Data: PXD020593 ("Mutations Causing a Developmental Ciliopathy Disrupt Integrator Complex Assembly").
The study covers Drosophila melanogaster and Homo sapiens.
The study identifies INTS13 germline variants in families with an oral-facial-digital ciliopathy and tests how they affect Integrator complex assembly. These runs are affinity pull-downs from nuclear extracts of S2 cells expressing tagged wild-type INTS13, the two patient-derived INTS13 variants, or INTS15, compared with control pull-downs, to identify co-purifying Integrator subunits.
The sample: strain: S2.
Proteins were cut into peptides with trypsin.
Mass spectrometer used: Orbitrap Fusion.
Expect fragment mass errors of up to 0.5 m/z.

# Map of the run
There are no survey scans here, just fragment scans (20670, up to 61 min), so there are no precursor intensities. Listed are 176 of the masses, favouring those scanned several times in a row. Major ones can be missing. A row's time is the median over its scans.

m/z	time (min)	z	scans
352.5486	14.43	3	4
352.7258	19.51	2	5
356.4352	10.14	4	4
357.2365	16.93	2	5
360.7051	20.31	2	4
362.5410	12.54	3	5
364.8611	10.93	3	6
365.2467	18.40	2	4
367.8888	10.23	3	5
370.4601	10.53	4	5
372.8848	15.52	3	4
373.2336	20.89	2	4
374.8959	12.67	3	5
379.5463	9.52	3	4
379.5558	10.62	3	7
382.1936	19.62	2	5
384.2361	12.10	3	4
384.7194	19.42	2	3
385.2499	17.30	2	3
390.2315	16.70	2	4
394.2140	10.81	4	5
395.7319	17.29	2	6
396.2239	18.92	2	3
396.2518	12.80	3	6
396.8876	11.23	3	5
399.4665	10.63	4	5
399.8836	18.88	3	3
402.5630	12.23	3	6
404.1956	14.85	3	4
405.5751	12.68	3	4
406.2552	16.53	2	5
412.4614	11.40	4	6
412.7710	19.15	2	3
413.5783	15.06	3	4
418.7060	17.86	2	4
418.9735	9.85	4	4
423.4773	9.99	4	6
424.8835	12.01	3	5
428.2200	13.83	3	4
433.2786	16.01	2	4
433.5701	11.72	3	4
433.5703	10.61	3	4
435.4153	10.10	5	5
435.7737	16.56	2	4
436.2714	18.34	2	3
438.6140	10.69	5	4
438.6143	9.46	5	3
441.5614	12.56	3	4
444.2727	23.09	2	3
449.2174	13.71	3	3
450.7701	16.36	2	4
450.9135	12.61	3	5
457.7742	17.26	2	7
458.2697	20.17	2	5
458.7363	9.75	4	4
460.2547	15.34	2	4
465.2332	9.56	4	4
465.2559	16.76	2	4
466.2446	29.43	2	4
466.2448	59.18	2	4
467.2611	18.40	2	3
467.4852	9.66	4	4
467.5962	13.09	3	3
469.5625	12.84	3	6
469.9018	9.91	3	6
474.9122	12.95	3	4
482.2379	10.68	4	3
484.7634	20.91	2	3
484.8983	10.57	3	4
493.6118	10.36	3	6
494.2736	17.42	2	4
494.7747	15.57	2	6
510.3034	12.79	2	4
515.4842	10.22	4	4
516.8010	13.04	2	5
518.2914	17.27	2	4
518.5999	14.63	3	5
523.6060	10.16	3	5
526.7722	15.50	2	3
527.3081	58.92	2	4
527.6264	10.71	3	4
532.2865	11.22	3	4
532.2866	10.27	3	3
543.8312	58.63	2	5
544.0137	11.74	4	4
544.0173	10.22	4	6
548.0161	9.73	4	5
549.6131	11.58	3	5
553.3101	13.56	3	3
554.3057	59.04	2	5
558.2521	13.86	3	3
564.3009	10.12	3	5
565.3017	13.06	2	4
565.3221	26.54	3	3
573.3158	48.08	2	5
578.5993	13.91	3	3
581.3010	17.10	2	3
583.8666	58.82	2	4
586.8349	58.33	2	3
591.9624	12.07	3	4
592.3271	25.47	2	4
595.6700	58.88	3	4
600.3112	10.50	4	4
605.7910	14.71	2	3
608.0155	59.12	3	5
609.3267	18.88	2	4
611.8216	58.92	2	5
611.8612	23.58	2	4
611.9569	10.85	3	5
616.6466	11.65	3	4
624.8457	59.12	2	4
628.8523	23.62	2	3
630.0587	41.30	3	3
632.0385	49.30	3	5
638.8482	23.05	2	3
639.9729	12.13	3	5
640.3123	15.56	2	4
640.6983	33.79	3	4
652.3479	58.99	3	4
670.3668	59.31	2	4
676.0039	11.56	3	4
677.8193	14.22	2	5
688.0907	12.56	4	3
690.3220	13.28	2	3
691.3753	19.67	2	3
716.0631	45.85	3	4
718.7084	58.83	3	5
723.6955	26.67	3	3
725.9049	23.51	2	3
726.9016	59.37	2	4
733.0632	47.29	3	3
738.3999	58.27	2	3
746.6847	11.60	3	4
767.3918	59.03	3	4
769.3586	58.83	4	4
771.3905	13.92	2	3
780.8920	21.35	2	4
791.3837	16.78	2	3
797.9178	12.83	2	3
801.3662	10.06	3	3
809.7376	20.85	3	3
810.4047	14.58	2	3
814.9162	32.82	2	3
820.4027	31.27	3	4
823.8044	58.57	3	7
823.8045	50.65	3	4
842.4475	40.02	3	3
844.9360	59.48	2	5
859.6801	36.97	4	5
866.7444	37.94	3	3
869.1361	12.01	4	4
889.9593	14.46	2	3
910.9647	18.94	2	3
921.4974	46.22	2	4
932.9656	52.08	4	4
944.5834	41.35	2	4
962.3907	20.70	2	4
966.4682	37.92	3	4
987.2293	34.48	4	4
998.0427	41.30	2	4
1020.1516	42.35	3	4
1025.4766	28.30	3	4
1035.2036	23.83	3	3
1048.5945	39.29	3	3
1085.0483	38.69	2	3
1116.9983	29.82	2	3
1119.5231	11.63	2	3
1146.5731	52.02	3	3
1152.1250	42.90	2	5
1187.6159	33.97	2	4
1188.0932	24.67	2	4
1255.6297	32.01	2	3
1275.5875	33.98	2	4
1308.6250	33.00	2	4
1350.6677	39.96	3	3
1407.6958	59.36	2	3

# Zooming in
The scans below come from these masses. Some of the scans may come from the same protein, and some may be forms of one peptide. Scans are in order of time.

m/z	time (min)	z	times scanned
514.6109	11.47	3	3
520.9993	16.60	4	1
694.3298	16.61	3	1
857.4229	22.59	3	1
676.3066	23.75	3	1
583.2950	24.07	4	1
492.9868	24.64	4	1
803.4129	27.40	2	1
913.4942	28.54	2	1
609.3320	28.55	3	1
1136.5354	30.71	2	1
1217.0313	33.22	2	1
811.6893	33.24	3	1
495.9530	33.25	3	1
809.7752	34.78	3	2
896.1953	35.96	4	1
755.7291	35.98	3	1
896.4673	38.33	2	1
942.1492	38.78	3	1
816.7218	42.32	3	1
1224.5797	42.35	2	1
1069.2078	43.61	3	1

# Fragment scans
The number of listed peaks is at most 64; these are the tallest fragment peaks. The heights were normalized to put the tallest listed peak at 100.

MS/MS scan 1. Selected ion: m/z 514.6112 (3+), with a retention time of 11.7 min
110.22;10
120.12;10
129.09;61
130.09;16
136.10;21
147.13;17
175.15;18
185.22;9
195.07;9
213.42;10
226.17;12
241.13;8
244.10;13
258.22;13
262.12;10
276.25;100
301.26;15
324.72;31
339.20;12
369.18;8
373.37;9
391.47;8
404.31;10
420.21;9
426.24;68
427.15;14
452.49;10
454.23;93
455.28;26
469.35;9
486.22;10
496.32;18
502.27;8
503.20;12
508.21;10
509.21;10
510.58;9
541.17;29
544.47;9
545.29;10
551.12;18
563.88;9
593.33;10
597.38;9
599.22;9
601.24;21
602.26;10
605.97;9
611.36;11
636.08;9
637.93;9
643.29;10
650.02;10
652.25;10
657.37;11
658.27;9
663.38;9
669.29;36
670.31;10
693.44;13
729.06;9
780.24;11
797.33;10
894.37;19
Candidates: not identified

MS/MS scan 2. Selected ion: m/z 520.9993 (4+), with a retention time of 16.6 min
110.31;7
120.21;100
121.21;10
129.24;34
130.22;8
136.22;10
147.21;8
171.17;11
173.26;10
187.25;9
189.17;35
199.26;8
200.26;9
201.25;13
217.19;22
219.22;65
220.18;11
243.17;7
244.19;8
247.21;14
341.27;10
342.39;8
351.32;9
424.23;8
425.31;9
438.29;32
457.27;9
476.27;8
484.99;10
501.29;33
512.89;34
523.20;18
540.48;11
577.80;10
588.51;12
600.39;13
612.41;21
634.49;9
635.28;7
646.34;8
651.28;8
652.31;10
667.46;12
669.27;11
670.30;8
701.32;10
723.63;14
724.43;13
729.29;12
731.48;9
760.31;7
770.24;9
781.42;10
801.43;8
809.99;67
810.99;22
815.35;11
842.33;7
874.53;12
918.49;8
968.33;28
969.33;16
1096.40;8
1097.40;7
Candidates: {"FVSEGDGGHVKPTTFTMRD": 0.99}
Identified fragments: 110.31 (immonium H) | 120.21 (immonium F) | 219.22 (a2) | 247.21 (b2) | 438.29 (b13^3) | 612.41 (y17^3) | 651.28 (y5-18) | 652.31 (y5-17) | 669.27 (y5) | 770.24 (y6) | 781.42 (y14^2) | 809.99 (y15^2) | 874.53 (y16^2) | 968.33 (y8) | 969.33 (y8 isotope) | 1096.40 (y9) | 1097.40 (y9 isotope)

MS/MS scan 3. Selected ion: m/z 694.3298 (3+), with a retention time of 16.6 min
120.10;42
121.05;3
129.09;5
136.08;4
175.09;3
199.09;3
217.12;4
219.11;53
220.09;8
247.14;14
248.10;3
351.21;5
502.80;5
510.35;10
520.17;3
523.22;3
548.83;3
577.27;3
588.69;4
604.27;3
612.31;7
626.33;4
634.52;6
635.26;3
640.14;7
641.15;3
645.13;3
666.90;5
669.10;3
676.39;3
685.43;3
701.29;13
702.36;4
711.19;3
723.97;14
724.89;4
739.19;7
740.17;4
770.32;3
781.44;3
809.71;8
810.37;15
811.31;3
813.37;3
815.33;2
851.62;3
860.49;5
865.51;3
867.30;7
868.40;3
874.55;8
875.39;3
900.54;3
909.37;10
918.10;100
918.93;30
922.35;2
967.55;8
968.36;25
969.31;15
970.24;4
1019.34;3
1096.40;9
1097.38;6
Same neutral mass as scan 2, at another charge and at about the same time. Shared peaks include scan 2's b2, y5, y6, y8, y9, y14^2, y15^2 and y16^2.
Candidates: {"FVSEGDGGHVKPTTFTMRD": 0.99}
Identified fragments: 120.10 (immonium F) | 219.11 (a2) | 247.14 (b2) | 520.17 (b5) | 635.26 (b6) | 666.90 (y11^2) | 669.10 (y5) | 723.97 (y13^2) | 770.32 (y6) | 781.44 (y14^2) | 810.37 (y15^2) | 874.55 (y16^2) | 909.37 (y17-17^2 or y17-18^2) | 918.10 (y17^2) | 968.36 (y8) | 969.31 (y8 isotope) | 1096.40 (y9) | 1097.38 (y9 isotope)

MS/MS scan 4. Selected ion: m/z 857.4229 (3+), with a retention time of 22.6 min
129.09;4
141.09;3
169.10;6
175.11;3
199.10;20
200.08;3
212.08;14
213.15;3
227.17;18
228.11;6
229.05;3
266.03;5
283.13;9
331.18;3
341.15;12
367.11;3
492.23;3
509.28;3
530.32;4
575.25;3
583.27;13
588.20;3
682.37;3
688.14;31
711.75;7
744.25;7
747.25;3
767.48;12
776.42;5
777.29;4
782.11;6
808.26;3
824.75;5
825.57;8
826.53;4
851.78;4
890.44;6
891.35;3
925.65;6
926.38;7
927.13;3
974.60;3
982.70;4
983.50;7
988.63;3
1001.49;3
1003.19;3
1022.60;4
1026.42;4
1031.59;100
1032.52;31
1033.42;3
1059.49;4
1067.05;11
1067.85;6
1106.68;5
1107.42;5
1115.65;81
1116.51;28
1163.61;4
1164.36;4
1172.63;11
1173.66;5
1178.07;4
Candidates: {"LLNPAPNAMDTEEDRQAEISSLR": 0.99}
Identified fragments: 175.11 (y1) | 199.10 (a2) | 227.17 (b2) | 341.15 (b3) | 492.23 (b5-17) | 509.28 (b5) | 575.25 (y5) | 688.14 (y18^3) | 767.48 (y13^2) | 890.44 (y15^2) | 1031.59 (y18^2) | 1059.49 (y9) | 1067.05 (y19^2) | 1115.65 (y20^2) | 1172.63 (y21^2)

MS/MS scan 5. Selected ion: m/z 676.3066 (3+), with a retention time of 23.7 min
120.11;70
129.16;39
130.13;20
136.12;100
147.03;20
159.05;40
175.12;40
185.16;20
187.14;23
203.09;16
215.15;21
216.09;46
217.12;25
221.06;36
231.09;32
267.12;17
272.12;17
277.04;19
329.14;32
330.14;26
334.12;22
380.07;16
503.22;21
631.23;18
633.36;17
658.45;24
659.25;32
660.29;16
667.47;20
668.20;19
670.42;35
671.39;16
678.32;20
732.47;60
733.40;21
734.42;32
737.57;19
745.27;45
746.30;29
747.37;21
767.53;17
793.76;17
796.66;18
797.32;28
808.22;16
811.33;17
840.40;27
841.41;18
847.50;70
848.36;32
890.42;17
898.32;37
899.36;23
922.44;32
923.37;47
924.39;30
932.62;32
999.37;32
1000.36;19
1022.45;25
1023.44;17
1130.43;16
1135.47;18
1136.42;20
Candidates: {"YGITEFADMTSSEYKER": 0.99}
Identified fragments: 120.11 (immonium F) | 136.12 (immonium Y) | 175.12 (y1) | 203.09 (b2-18) | 221.06 (b2) | 334.12 (b3) | 659.25 (y11^2) | 670.42 (precursor-18^3) | 732.47 (y12^2) | 797.32 (y13^2) | 811.33 (y6) | 847.50 (y14^2) | 898.32 (y7) | 899.36 (y7 isotope) | 932.62 (y16^2) | 999.37 (y8) | 1000.36 (y8 isotope) | 1130.43 (y9)

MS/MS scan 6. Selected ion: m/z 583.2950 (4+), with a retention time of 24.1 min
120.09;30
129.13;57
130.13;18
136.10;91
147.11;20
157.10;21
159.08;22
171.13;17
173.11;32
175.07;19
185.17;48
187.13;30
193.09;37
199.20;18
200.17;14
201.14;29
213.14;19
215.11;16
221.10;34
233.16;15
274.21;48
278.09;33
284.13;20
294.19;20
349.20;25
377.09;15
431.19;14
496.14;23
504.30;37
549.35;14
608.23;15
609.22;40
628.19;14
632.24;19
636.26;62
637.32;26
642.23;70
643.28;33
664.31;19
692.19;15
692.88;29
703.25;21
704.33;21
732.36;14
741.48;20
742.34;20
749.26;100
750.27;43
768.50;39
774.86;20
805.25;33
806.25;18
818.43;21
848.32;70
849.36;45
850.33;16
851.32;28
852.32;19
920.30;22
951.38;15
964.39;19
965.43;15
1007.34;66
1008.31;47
Candidates: {"NLDHGVLVVGYGVSDYPNFHK": 0.99}
Identified fragments: 120.09 (immonium F) | 136.10 (immonium Y) | 147.11 (y1) | 284.13 (y2) | 431.19 (y3) | 504.30 (y8^2) | 608.23 (a6) | 636.26 (b6) | 637.32 (b6 isotope) | 642.23 (y5) | 643.28 (y5 isotope) | 692.19 (y12^2) | 742.34 (y13^2) | 749.26 (b7) | 750.27 (b7 isotope) | 805.25 (y6) | 806.25 (y6 isotope) | 848.32 (b8) | 849.36 (b8 isotope) | 920.30 (y7) | 1007.34 (y8) | 1008.31 (y8 isotope)

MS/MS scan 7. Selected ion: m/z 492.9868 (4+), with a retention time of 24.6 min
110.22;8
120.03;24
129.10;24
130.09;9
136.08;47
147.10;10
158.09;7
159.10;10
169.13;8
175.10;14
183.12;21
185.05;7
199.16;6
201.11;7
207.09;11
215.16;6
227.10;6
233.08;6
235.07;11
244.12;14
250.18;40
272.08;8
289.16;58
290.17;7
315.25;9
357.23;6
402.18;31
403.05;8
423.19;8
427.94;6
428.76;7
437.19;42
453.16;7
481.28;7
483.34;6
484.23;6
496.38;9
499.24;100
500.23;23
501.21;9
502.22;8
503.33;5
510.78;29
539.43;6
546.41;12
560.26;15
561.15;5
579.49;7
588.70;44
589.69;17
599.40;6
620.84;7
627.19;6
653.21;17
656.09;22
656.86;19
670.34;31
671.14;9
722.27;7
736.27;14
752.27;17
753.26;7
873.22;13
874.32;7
Candidates: {"KDDDVYHFVGYMPIGGR": 0.99}
Identified fragments: 120.03 (immonium F) | 136.08 (immonium Y) | 158.09 (y1-17) | 175.10 (y1) | 215.16 (y2-17) | 227.10 (b2-17) | 244.12 (b2) | 250.18 (y5^2) | 272.08 (y3-17) | 289.16 (y3) | 402.18 (y4) | 403.05 (y4 isotope) | 437.19 (b7^2) | 481.28 (y5-18) | 499.24 (y5) | 500.23 (y5 isotope) | 510.78 (b8^2) | 560.26 (b9^2) | 588.70 (b10^2) | 670.34 (b11^2) | 736.27 (b6) | 873.22 (b7) | 874.32 (b7 isotope)

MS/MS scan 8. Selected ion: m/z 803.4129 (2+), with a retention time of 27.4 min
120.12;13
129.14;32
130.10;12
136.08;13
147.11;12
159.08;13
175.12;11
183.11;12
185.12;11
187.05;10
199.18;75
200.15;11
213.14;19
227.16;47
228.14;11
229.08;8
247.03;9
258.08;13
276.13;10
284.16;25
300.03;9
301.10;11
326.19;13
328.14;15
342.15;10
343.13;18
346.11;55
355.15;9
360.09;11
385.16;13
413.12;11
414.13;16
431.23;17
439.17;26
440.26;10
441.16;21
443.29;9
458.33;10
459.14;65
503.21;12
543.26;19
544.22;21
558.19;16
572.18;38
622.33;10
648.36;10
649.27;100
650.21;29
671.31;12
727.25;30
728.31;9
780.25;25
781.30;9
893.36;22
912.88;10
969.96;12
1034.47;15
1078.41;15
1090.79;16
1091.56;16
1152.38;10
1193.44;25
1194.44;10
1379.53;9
Candidates: {"ILGEN(+0.98)GQLMPIYEK": 0.98}
Identified fragments: 129.14 (y1-18) | 136.08 (immonium Y) | 147.11 (y1) | 199.18 (a2) | 227.16 (b2) | 258.08 (y2-18) | 276.13 (y2) | 284.16 (b3) | 385.16 (a4) | 413.12 (b4) | 439.17 (y3) | 440.26 (y3 isotope) | 649.27 (y5) | 650.21 (y5 isotope) | 780.25 (y6) | 781.30 (y6 isotope) | 893.36 (y7) | 1078.41 (y9) | 1193.44 (y10) | 1194.44 (y10 isotope) | 1379.53 (y12)

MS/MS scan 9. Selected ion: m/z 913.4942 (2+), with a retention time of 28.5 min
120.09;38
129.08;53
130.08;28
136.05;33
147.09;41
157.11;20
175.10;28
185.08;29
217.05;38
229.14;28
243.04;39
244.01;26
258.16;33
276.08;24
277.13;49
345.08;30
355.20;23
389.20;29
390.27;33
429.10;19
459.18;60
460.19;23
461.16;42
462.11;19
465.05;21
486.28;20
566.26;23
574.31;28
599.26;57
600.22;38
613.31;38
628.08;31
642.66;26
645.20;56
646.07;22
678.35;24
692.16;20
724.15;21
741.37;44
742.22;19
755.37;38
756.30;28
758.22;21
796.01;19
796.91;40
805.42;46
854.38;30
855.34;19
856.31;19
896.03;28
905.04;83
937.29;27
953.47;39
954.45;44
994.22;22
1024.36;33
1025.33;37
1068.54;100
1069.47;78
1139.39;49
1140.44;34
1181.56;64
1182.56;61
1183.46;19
Candidates: {"SEQNWIDVVRPIIEK": 0.99}
Identified fragments: 129.08 (y1-18) | 147.09 (y1) | 217.05 (b2) | 276.08 (y2) | 345.08 (b3) | 389.20 (y3) | 459.18 (b4) | 460.19 (b4 isotope) | 599.26 (y5) | 645.20 (b5) | 646.07 (b5 isotope) | 741.37 (y12^2) | 755.37 (y6) | 758.22 (b6) | 805.42 (y13^2) | 854.38 (y7) | 855.34 (y7 isotope) | 953.47 (y8) | 1068.54 (y9) | 1069.47 (y9 isotope) | 1181.56 (y10)

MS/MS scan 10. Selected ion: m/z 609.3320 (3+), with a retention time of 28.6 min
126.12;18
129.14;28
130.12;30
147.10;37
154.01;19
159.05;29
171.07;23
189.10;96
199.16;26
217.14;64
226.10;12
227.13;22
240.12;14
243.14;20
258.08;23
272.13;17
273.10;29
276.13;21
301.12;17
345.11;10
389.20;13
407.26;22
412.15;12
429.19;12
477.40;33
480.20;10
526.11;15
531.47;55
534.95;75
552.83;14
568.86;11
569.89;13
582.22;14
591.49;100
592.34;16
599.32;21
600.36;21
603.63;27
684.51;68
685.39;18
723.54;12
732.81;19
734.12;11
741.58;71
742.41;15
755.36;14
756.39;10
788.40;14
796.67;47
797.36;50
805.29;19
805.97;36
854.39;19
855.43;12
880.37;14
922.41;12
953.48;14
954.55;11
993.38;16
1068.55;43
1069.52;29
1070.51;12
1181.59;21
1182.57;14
Same neutral mass as scan 9, at another charge and at about the same time. The peaks in common include scan 9's y5, y6, y7, y8, y9, y10, y12^2 and y13^2.
Candidates: {"SEQNWIDVVRPIIEK": 0.99}
Identified fragments: 129.14 (y1-18) | 147.10 (y1) | 159.05 (immonium W) | 189.10 (a2) | 217.14 (b2) | 258.08 (y2-18) | 276.13 (y2) | 345.11 (b3) | 389.20 (y3) | 477.40 (y8^2) | 534.95 (y9^2) | 591.49 (y10^2) | 599.32 (y5) | 603.63 (precursor-18^3) | 684.51 (y11^2) | 741.58 (y12^2) | 755.36 (y6) | 805.29 (y13^2) | 854.39 (y7) | 855.43 (y7 isotope) | 953.48 (y8) | 1068.55 (y9) | 1069.52 (y9 isotope) | 1181.59 (y10) | 1182.57 (y10 isotope)

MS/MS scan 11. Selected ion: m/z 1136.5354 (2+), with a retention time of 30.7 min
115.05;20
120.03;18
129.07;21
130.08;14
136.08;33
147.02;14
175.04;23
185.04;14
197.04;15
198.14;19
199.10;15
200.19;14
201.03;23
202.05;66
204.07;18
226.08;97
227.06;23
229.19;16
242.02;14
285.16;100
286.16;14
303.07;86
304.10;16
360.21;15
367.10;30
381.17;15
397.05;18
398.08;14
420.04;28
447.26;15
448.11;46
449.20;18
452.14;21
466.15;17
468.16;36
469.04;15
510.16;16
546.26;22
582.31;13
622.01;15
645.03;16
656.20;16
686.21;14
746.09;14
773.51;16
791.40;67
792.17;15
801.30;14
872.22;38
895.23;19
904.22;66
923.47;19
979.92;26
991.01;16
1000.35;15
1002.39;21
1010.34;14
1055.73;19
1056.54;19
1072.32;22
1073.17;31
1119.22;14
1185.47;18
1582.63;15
Candidates: {"SNTYPQPEGLLAEC(+57.02)MLTYGK": 0.99}
Identified fragments: 129.07 (y1-18) | 136.08 (immonium Y) | 147.02 (y1) | 185.04 (b2-17) | 202.05 (b2) | 204.07 (y2) | 285.16 (b3-18) | 303.07 (b3) | 367.10 (y3) | 448.11 (b4-18) | 449.20 (b4-18 isotope) | 466.15 (b4) | 468.16 (y4) | 469.04 (y4 isotope) | 546.26 (b5-17) | 791.40 (y14^2) | 872.22 (y7) | 904.22 (y16^2) | 1072.32 (y9) | 1185.47 (y10)

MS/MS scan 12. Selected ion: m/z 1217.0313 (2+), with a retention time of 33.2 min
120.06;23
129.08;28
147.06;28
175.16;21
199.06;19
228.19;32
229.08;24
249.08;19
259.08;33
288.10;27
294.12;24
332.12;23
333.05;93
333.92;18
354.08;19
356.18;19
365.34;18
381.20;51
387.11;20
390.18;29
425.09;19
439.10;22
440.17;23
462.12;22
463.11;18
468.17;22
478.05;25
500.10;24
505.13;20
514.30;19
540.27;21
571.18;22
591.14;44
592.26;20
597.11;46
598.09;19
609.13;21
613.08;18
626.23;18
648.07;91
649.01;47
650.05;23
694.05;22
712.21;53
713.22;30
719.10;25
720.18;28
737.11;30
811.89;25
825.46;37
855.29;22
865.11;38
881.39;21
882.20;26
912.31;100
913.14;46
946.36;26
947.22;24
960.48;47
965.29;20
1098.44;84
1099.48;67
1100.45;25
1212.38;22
Candidates: {"EFGC(+57.02)DGAQVEEIWSLDSESFK": 0.99}
Identified fragments: 120.06 (immonium F) | 129.08 (y1-18) | 147.06 (y1) | 249.08 (a2) | 259.08 (b2-18) | 294.12 (y2) | 381.20 (y3) | 591.14 (b5-18) | 592.26 (b5-18 isotope) | 597.11 (y5) | 598.09 (y5 isotope) | 609.13 (b5) | 648.07 (b6-18) | 649.01 (b6-18 isotope) | 712.21 (y6) | 713.22 (y6 isotope) | 719.10 (b7-18) | 737.11 (b7) | 825.46 (y7) | 865.11 (b8) | 912.31 (y8) | 913.14 (y8 isotope) | 946.36 (b9-18) | 1098.44 (y9) | 1099.48 (y9 isotope)

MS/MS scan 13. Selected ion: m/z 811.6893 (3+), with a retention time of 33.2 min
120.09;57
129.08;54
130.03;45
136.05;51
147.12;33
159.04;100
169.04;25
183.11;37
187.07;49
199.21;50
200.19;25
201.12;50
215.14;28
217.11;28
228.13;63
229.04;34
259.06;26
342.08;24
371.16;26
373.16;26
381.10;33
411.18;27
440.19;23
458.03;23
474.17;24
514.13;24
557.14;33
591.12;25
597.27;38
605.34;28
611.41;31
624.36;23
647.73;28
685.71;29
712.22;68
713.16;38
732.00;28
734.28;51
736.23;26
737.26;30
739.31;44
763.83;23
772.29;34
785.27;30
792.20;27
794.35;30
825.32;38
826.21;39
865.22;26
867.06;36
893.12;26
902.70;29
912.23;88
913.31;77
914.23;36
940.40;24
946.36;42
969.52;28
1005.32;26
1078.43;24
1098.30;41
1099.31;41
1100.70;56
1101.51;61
Same neutral mass as scan 12, at another charge and at about the same time. Recurring here: scan 12's b8, y1, y3, y5, y6, y7, y8 and y9.
Candidates: {"EFGC(+57.02)DGAQVEEIWSLDSESFK": 0.99}
Identified fragments: 120.09 (immonium F) | 129.08 (y1-18) | 147.12 (y1) | 159.04 (immonium W) | 259.06 (b2-18) | 381.10 (y3) | 591.12 (b5-18) | 597.27 (y5) | 712.22 (y6) | 713.16 (y6 isotope) | 737.26 (b7) | 785.27 (y13^2) | 825.32 (y7) | 865.22 (b8) | 912.23 (y8) | 1098.30 (y9)

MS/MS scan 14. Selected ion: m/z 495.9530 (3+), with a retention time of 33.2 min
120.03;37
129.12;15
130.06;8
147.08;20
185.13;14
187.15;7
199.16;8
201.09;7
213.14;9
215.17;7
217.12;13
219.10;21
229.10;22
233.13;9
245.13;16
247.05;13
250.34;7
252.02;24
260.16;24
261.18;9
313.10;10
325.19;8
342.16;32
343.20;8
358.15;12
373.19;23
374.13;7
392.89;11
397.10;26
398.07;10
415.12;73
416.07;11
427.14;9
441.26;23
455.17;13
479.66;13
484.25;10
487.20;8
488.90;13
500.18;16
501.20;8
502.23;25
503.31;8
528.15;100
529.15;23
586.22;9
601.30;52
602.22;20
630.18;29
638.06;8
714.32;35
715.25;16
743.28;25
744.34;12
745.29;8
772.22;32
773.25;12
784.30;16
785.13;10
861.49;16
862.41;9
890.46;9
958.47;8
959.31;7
Candidates: {"HNYLPFIVELLK": 0.99}
Identified fragments: 120.03 (immonium F) | 147.08 (y1) | 187.15 (y3^2) | 252.02 (b2) | 260.16 (y2) | 313.10 (b5^2) | 358.15 (y6^2) | 373.19 (y3) | 374.13 (y3 isotope) | 397.10 (b3-18) | 415.12 (b3) | 416.07 (b3 isotope) | 479.66 (y8^2) | 500.18 (a4) | 502.23 (y4) | 503.31 (y4 isotope) | 528.15 (b4) | 529.15 (b4 isotope) | 601.30 (y5) | 602.22 (y5 isotope) | 714.32 (y6) | 715.25 (y6 isotope) | 772.22 (b6) | 773.25 (b6 isotope) | 861.49 (y7) | 862.41 (y7 isotope) | 958.47 (y8)

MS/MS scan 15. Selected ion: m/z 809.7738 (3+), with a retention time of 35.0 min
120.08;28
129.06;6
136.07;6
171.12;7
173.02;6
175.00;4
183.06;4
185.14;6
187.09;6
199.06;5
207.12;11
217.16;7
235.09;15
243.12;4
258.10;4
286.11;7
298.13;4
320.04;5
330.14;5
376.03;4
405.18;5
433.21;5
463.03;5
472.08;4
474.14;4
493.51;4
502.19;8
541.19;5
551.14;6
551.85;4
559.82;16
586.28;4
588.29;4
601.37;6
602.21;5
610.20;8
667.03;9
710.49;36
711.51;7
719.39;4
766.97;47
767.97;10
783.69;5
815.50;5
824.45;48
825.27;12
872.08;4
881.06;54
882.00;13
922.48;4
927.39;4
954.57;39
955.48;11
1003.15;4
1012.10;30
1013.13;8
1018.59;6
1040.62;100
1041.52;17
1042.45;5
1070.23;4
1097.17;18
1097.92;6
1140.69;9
Candidates: {"FSIGDFLDISITPPNRLPPTAR": 0.99}
Identified fragments: 120.08 (immonium F) | 175.00 (y1) | 207.12 (a2) | 217.16 (b2-18) | 235.09 (b2) | 405.18 (b4) | 502.19 (b5-18) | 541.19 (y5) | 559.82 (y10^2) | 667.03 (y12^2) | 710.49 (y13^2) | 766.97 (y14^2) | 824.45 (y15^2) | 881.06 (y16^2) | 954.57 (y17^2) | 1012.10 (y18^2) | 1040.62 (y19^2) | 1097.17 (y20^2) | 1140.69 (y21^2)

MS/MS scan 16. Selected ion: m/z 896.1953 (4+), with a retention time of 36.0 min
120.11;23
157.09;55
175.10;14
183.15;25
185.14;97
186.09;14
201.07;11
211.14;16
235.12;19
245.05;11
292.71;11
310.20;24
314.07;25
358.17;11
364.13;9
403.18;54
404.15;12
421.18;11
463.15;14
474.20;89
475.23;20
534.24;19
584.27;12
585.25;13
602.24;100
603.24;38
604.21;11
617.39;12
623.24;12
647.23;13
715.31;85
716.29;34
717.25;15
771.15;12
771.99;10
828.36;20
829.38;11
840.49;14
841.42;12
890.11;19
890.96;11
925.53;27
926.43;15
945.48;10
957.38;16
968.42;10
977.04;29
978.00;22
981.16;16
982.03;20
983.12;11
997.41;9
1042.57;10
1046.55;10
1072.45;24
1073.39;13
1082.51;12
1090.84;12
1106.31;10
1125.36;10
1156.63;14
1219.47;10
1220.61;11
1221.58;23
Candidates: {"LAEPIVLEYYEHGDPHEVALSFDEILQAPMR": 0.99}
Identified fragments: 120.11 (immonium F) | 157.09 (a2) | 175.10 (y1) | 185.14 (b2) | 314.07 (b3) | 358.17 (y6^2) | 403.18 (y3) | 404.15 (y3 isotope) | 474.20 (y4) | 475.23 (y4 isotope) | 584.27 (y5-18) | 585.25 (y5-17) | 602.24 (y5) | 603.24 (y5 isotope) | 623.24 (b6) | 715.31 (y6) | 716.29 (y6 isotope) | 828.36 (y7) | 829.38 (y7 isotope) | 957.38 (y8) | 977.04 (y17^2) | 997.41 (b17^2) | 1046.55 (b18^2) | 1072.45 (y9) | 1073.39 (y9 isotope) | 1219.47 (y10)

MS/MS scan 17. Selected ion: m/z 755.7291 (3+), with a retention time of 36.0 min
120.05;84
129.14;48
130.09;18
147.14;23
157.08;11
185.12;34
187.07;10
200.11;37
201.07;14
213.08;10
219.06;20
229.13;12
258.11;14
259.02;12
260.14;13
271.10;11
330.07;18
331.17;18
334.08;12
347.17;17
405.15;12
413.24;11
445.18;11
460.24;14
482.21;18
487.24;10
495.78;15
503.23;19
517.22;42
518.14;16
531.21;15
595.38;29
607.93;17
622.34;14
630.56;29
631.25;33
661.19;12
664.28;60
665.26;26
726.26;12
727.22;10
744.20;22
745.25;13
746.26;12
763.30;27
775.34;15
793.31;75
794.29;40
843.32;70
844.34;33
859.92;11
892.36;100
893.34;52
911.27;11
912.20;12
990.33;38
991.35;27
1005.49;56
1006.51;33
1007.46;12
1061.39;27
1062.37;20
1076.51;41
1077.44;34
Candidates: {"KLGEDNSVFAQALVEFGEALK": 0.99}
Identified fragments: 120.05 (immonium F) | 147.14 (y1) | 260.14 (y2) | 271.10 (a3) | 331.17 (y3) | 460.24 (y4) | 495.78 (b9^2) | 503.23 (y9^2) | 517.22 (y5) | 518.14 (y5 isotope) | 531.21 (b10^2) | 595.38 (b11^2) | 631.25 (b12^2) | 664.28 (y6) | 665.26 (y6 isotope) | 726.26 (b7-18) | 744.20 (b7) | 745.25 (b7 isotope) | 775.34 (y7-18) | 793.31 (y7) | 794.29 (y7 isotope) | 843.32 (b8) | 844.34 (b8 isotope) | 892.36 (y8) | 893.34 (y8 isotope) | 990.33 (b9) | 991.35 (b9 isotope) | 1005.49 (y9) | 1006.51 (y9 isotope) | 1061.39 (b10) | 1062.37 (b10 isotope) | 1076.51 (y10) | 1077.44 (y10 isotope)

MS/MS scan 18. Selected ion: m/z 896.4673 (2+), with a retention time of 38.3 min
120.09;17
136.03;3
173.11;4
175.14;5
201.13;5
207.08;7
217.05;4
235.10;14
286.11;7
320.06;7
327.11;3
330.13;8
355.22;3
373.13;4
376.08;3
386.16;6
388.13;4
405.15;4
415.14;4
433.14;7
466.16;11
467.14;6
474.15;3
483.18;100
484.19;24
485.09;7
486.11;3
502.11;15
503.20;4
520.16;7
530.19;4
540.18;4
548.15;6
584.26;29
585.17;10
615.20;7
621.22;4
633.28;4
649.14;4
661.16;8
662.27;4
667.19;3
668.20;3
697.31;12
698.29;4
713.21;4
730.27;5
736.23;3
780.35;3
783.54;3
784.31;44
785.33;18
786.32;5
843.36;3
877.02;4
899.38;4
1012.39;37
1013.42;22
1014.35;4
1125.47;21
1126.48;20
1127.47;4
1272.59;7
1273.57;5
Compared with scan 15, the neutral mass is about 635.38 Da lighter. The peaks in common include scan 15's b2, b4 and y1.
Candidates: {"FSIGDFLDISITPPNR": 0.99}
Identified fragments: 175.14 (y1) | 207.08 (a2) | 217.05 (b2-18) | 235.10 (b2) | 320.06 (a3) | 330.13 (b3-18) | 386.16 (y3) | 388.13 (b4-17) | 405.15 (b4) | 466.16 (y4-17) | 483.18 (y4) | 484.19 (y4 isotope) | 502.11 (b5-18) | 503.20 (b5-18 isotope) | 520.16 (b5) | 584.26 (y5) | 585.17 (y5 isotope) | 649.14 (b6-18) | 667.19 (b6) | 697.31 (y6) | 698.29 (y6 isotope) | 780.35 (b7) | 784.31 (y7) | 785.33 (y7 isotope) | 1012.39 (y9) | 1013.42 (y9 isotope) | 1125.47 (y10) | 1272.59 (y11) | 1273.57 (y11 isotope)

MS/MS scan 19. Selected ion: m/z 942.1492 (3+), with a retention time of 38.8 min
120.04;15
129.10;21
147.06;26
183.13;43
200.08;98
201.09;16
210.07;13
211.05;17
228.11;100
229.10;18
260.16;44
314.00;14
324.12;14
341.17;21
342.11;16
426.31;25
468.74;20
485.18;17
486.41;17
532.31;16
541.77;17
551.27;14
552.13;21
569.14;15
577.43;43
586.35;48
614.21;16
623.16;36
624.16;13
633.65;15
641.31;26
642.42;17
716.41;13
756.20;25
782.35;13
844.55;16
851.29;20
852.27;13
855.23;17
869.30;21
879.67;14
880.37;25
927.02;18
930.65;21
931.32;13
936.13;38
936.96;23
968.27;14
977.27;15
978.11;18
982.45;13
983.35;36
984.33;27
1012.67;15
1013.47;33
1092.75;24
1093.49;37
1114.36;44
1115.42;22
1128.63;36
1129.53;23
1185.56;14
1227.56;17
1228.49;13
Candidates: {"QVINNAC(+57.02)ATQAILSLLMNLDHEDIK": 0.99}
Identified fragments: 129.10 (y1-18) | 147.06 (y1) | 200.08 (a2) | 210.07 (b2-18) | 211.05 (b2-17) | 228.11 (b2) | 260.16 (y2) | 324.12 (b3-17) | 341.17 (b3) | 551.27 (b5-18) | 569.14 (b5) | 586.35 (b11^2) | 614.21 (y10^2) | 641.31 (y5) | 756.20 (y6) | 782.35 (b7-18) | 869.30 (y7) | 927.02 (y16^2) | 936.13 (precursor-18^3) | 983.35 (y8) | 984.33 (y8 isotope) | 1013.47 (y18^2) | 1092.75 (b20^2) | 1093.49 (y19^2) | 1114.36 (y9) | 1115.42 (y9 isotope) | 1128.63 (y20^2) | 1185.56 (y21^2) | 1227.56 (y10) | 1228.49 (y10 isotope)

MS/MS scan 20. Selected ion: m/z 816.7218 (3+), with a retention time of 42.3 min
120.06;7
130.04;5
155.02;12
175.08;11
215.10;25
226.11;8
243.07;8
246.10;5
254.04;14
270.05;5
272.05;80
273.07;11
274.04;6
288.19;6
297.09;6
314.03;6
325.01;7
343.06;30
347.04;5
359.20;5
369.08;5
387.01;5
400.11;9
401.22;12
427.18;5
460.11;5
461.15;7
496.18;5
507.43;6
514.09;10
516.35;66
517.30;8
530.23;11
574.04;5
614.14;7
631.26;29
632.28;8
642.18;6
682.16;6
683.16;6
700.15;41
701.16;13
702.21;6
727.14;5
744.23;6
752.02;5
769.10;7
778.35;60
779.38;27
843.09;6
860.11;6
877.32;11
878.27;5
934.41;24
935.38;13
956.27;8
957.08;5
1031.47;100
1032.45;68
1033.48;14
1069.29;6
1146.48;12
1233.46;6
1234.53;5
Candidates: {"(+42.01)-GDGAGNWC(+57.02)LIESDPGVFTELIR": 0.99}
Identified fragments: 120.06 (immonium F) | 175.08 (y1) | 215.10 (b2) | 254.04 (b3-18) | 270.05 (y2-18) | 272.05 (b3) | 288.19 (y2) | 325.01 (b4-18) | 343.06 (b4) | 400.11 (b5) | 401.22 (y3) | 496.18 (b6-18) | 514.09 (b6) | 516.35 (y9^2) | 530.23 (y4) | 631.26 (y5) | 632.28 (y5 isotope) | 682.16 (b7-18) | 700.15 (b7) | 701.16 (b7 isotope) | 778.35 (y6) | 779.38 (y6 isotope) | 843.09 (b8-17) | 860.11 (b8) | 877.32 (y7) | 878.27 (y7 isotope) | 934.41 (y8) | 935.38 (y8 isotope) | 956.27 (b9-17) | 957.08 (b9-17 isotope) | 1031.47 (y9) | 1032.45 (y9 isotope) | 1069.29 (b10-17) | 1146.48 (y10) | 1233.46 (y11) | 1234.53 (y11 isotope)

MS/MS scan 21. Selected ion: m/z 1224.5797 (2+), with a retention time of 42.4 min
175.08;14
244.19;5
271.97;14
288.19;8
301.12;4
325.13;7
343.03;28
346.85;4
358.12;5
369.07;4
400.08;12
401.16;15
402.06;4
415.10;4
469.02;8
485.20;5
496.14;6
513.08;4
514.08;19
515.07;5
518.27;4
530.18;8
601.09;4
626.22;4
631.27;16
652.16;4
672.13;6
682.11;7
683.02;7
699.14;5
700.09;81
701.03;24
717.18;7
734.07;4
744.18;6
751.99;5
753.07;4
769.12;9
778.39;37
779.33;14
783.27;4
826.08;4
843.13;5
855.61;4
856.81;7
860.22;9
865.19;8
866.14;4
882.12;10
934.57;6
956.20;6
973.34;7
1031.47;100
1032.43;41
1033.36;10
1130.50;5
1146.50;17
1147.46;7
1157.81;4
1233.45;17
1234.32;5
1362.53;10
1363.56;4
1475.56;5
Same neutral mass as scan 20, in a different charge state and at about the same time. The peaks in common include scan 20's y3, y4, y5, y6, y8, y9, y10 and y11.
Candidates: {"(+42.01)-GDGAGNWC(+57.02)LIESDPGVFTELIR": 0.99}
Identified fragments: 175.08 (y1) | 271.97 (b3) | 288.19 (y2) | 325.13 (b4-18) | 343.03 (b4) | 400.08 (b5) | 401.16 (y3) | 402.06 (y3 isotope) | 496.14 (b6-18) | 514.08 (b6) | 515.07 (b6 isotope) | 530.18 (y4) | 631.27 (y5) | 672.13 (a7) | 682.11 (b7-18) | 700.09 (b7) | 701.03 (b7 isotope) | 778.39 (y6) | 779.33 (y6 isotope) | 843.13 (b8-17) | 860.22 (b8) | 934.57 (y8) | 956.20 (b9-17) | 973.34 (b9) | 1031.47 (y9) | 1032.43 (y9 isotope) | 1146.50 (y10) | 1147.46 (y10 isotope) | 1233.45 (y11) | 1234.32 (y11 isotope) | 1362.53 (y12) | 1363.56 (y12 isotope) | 1475.56 (y13)

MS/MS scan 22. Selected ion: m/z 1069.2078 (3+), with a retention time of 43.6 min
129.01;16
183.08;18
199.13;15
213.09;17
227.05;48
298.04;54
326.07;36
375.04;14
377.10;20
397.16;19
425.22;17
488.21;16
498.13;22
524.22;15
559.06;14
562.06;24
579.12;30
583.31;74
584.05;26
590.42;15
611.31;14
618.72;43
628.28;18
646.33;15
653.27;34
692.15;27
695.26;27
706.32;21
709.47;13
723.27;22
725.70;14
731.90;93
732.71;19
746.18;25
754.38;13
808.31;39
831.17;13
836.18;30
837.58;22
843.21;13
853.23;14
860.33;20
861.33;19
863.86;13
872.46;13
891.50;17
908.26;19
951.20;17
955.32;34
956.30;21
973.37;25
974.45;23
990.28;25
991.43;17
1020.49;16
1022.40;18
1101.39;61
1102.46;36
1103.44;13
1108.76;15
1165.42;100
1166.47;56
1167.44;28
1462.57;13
Candidates: {"GFNM(+15.99)LLANLPDLVLDTPEAPIM(+15.99)LGNFMAR": 0.90}
Identified fragments: 377.10 (y3) | 524.22 (y4) | 562.06 (b5-17) | 579.12 (b5) | 583.31 (y10^2) | 618.72 (y11^2) | 692.15 (b6) | 695.26 (y6) | 731.90 (y13^2) | 746.18 (b7-17) | 808.31 (y7) | 860.33 (b8-17) | 872.46 (b16^2) | 955.32 (y8) | 956.30 (y8 isotope) | 973.37 (b9-17) | 990.28 (b9) | 991.43 (b9 isotope) | 1108.76 (y20^2) | 1165.42 (y10) | 1166.47 (y10 isotope) | 1462.57 (y13)

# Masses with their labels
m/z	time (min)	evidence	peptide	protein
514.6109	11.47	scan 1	unassigned	-
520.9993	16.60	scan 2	FVSEGDGGHVKPTTFTMRD	Pdcd4
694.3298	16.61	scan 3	FVSEGDGGHVKPTTFTMRD	Pdcd4
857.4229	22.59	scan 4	LLNPAPNAMDTEEDRQAEISSLR	Uch-L5
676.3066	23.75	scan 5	YGITEFADMTSSEYKER	CtsF
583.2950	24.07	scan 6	NLDHGVLVVGYGVSDYPNFHK	CtsF
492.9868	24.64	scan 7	KDDDVYHFVGYMPIGGR	Uch-L5
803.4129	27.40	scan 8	ILGEN(+0.98)GQLMPIYEK	Uch-L5
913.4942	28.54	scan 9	SEQNWIDVVRPIIEK	Uch-L5
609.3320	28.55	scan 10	SEQNWIDVVRPIIEK	Uch-L5
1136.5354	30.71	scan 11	SNTYPQPEGLLAEC(+57.02)MLTYGK	EndoA
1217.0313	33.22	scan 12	EFGC(+57.02)DGAQVEEIWSLDSESFK	Uch-L5
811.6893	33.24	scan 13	EFGC(+57.02)DGAQVEEIWSLDSESFK	Uch-L5
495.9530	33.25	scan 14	HNYLPFIVELLK	Uch-L5
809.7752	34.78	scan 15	FSIGDFLDISITPPNRLPPTAR	Bin1
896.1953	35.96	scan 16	LAEPIVLEYYEHGDPHEVALSFDEILQAPMR	Pdcd4
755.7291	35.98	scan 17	KLGEDNSVFAQALVEFGEALK	EndoA
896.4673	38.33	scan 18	FSIGDFLDISITPPNR	Bin1
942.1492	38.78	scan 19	QVINNAC(+57.02)ATQAILSLLMNLDHEDIK	Uch-L5
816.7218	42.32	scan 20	(+42.01)-GDGAGNWC(+57.02)LIESDPGVFTELIR	Uch-L5
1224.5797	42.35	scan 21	(+42.01)-GDGAGNWC(+57.02)LIESDPGVFTELIR	Uch-L5
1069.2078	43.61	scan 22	GFNM(+15.99)LLANLPDLVLDTPEAPIM(+15.99)LGNFMAR	Pdcd4

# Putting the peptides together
- Scans 2, 3, 16 and 22: 3 peptides of Programmed cell death protein 4 (Pdcd4, Q9VY91). These scans cover residues 200-230, 272-300 and 491-509 of its 509 residues.
- Scans 4, 7, 8, 9, 10, 12, 13, 14, 19, 20 and 21: 8 peptides of Ubiquitin carboxyl-terminal hydrolase (Uch-L5, Q9XZ61). These scans cover residues 2-44, 80-104, 156-172, 191-205, 237-259 and 281-306 of its 324 residues.
- Scans 5 and 6: 2 peptides of Cathepsin F (CtsF, Q9VN93). These scans cover residues 352-368 and 552-572 of its 614 residues.
- Scans 11 and 17: 2 peptides of Endophilin-A (EndoA, Q8T390). These scans cover residues 83-123 of its 369 residues.
- Scans 15 and 18: 2 peptides of Histone deacetylase complex subunit SAP18 (Bin1, Q9VEX9). These scans cover residues 124-145 of its 150 residues.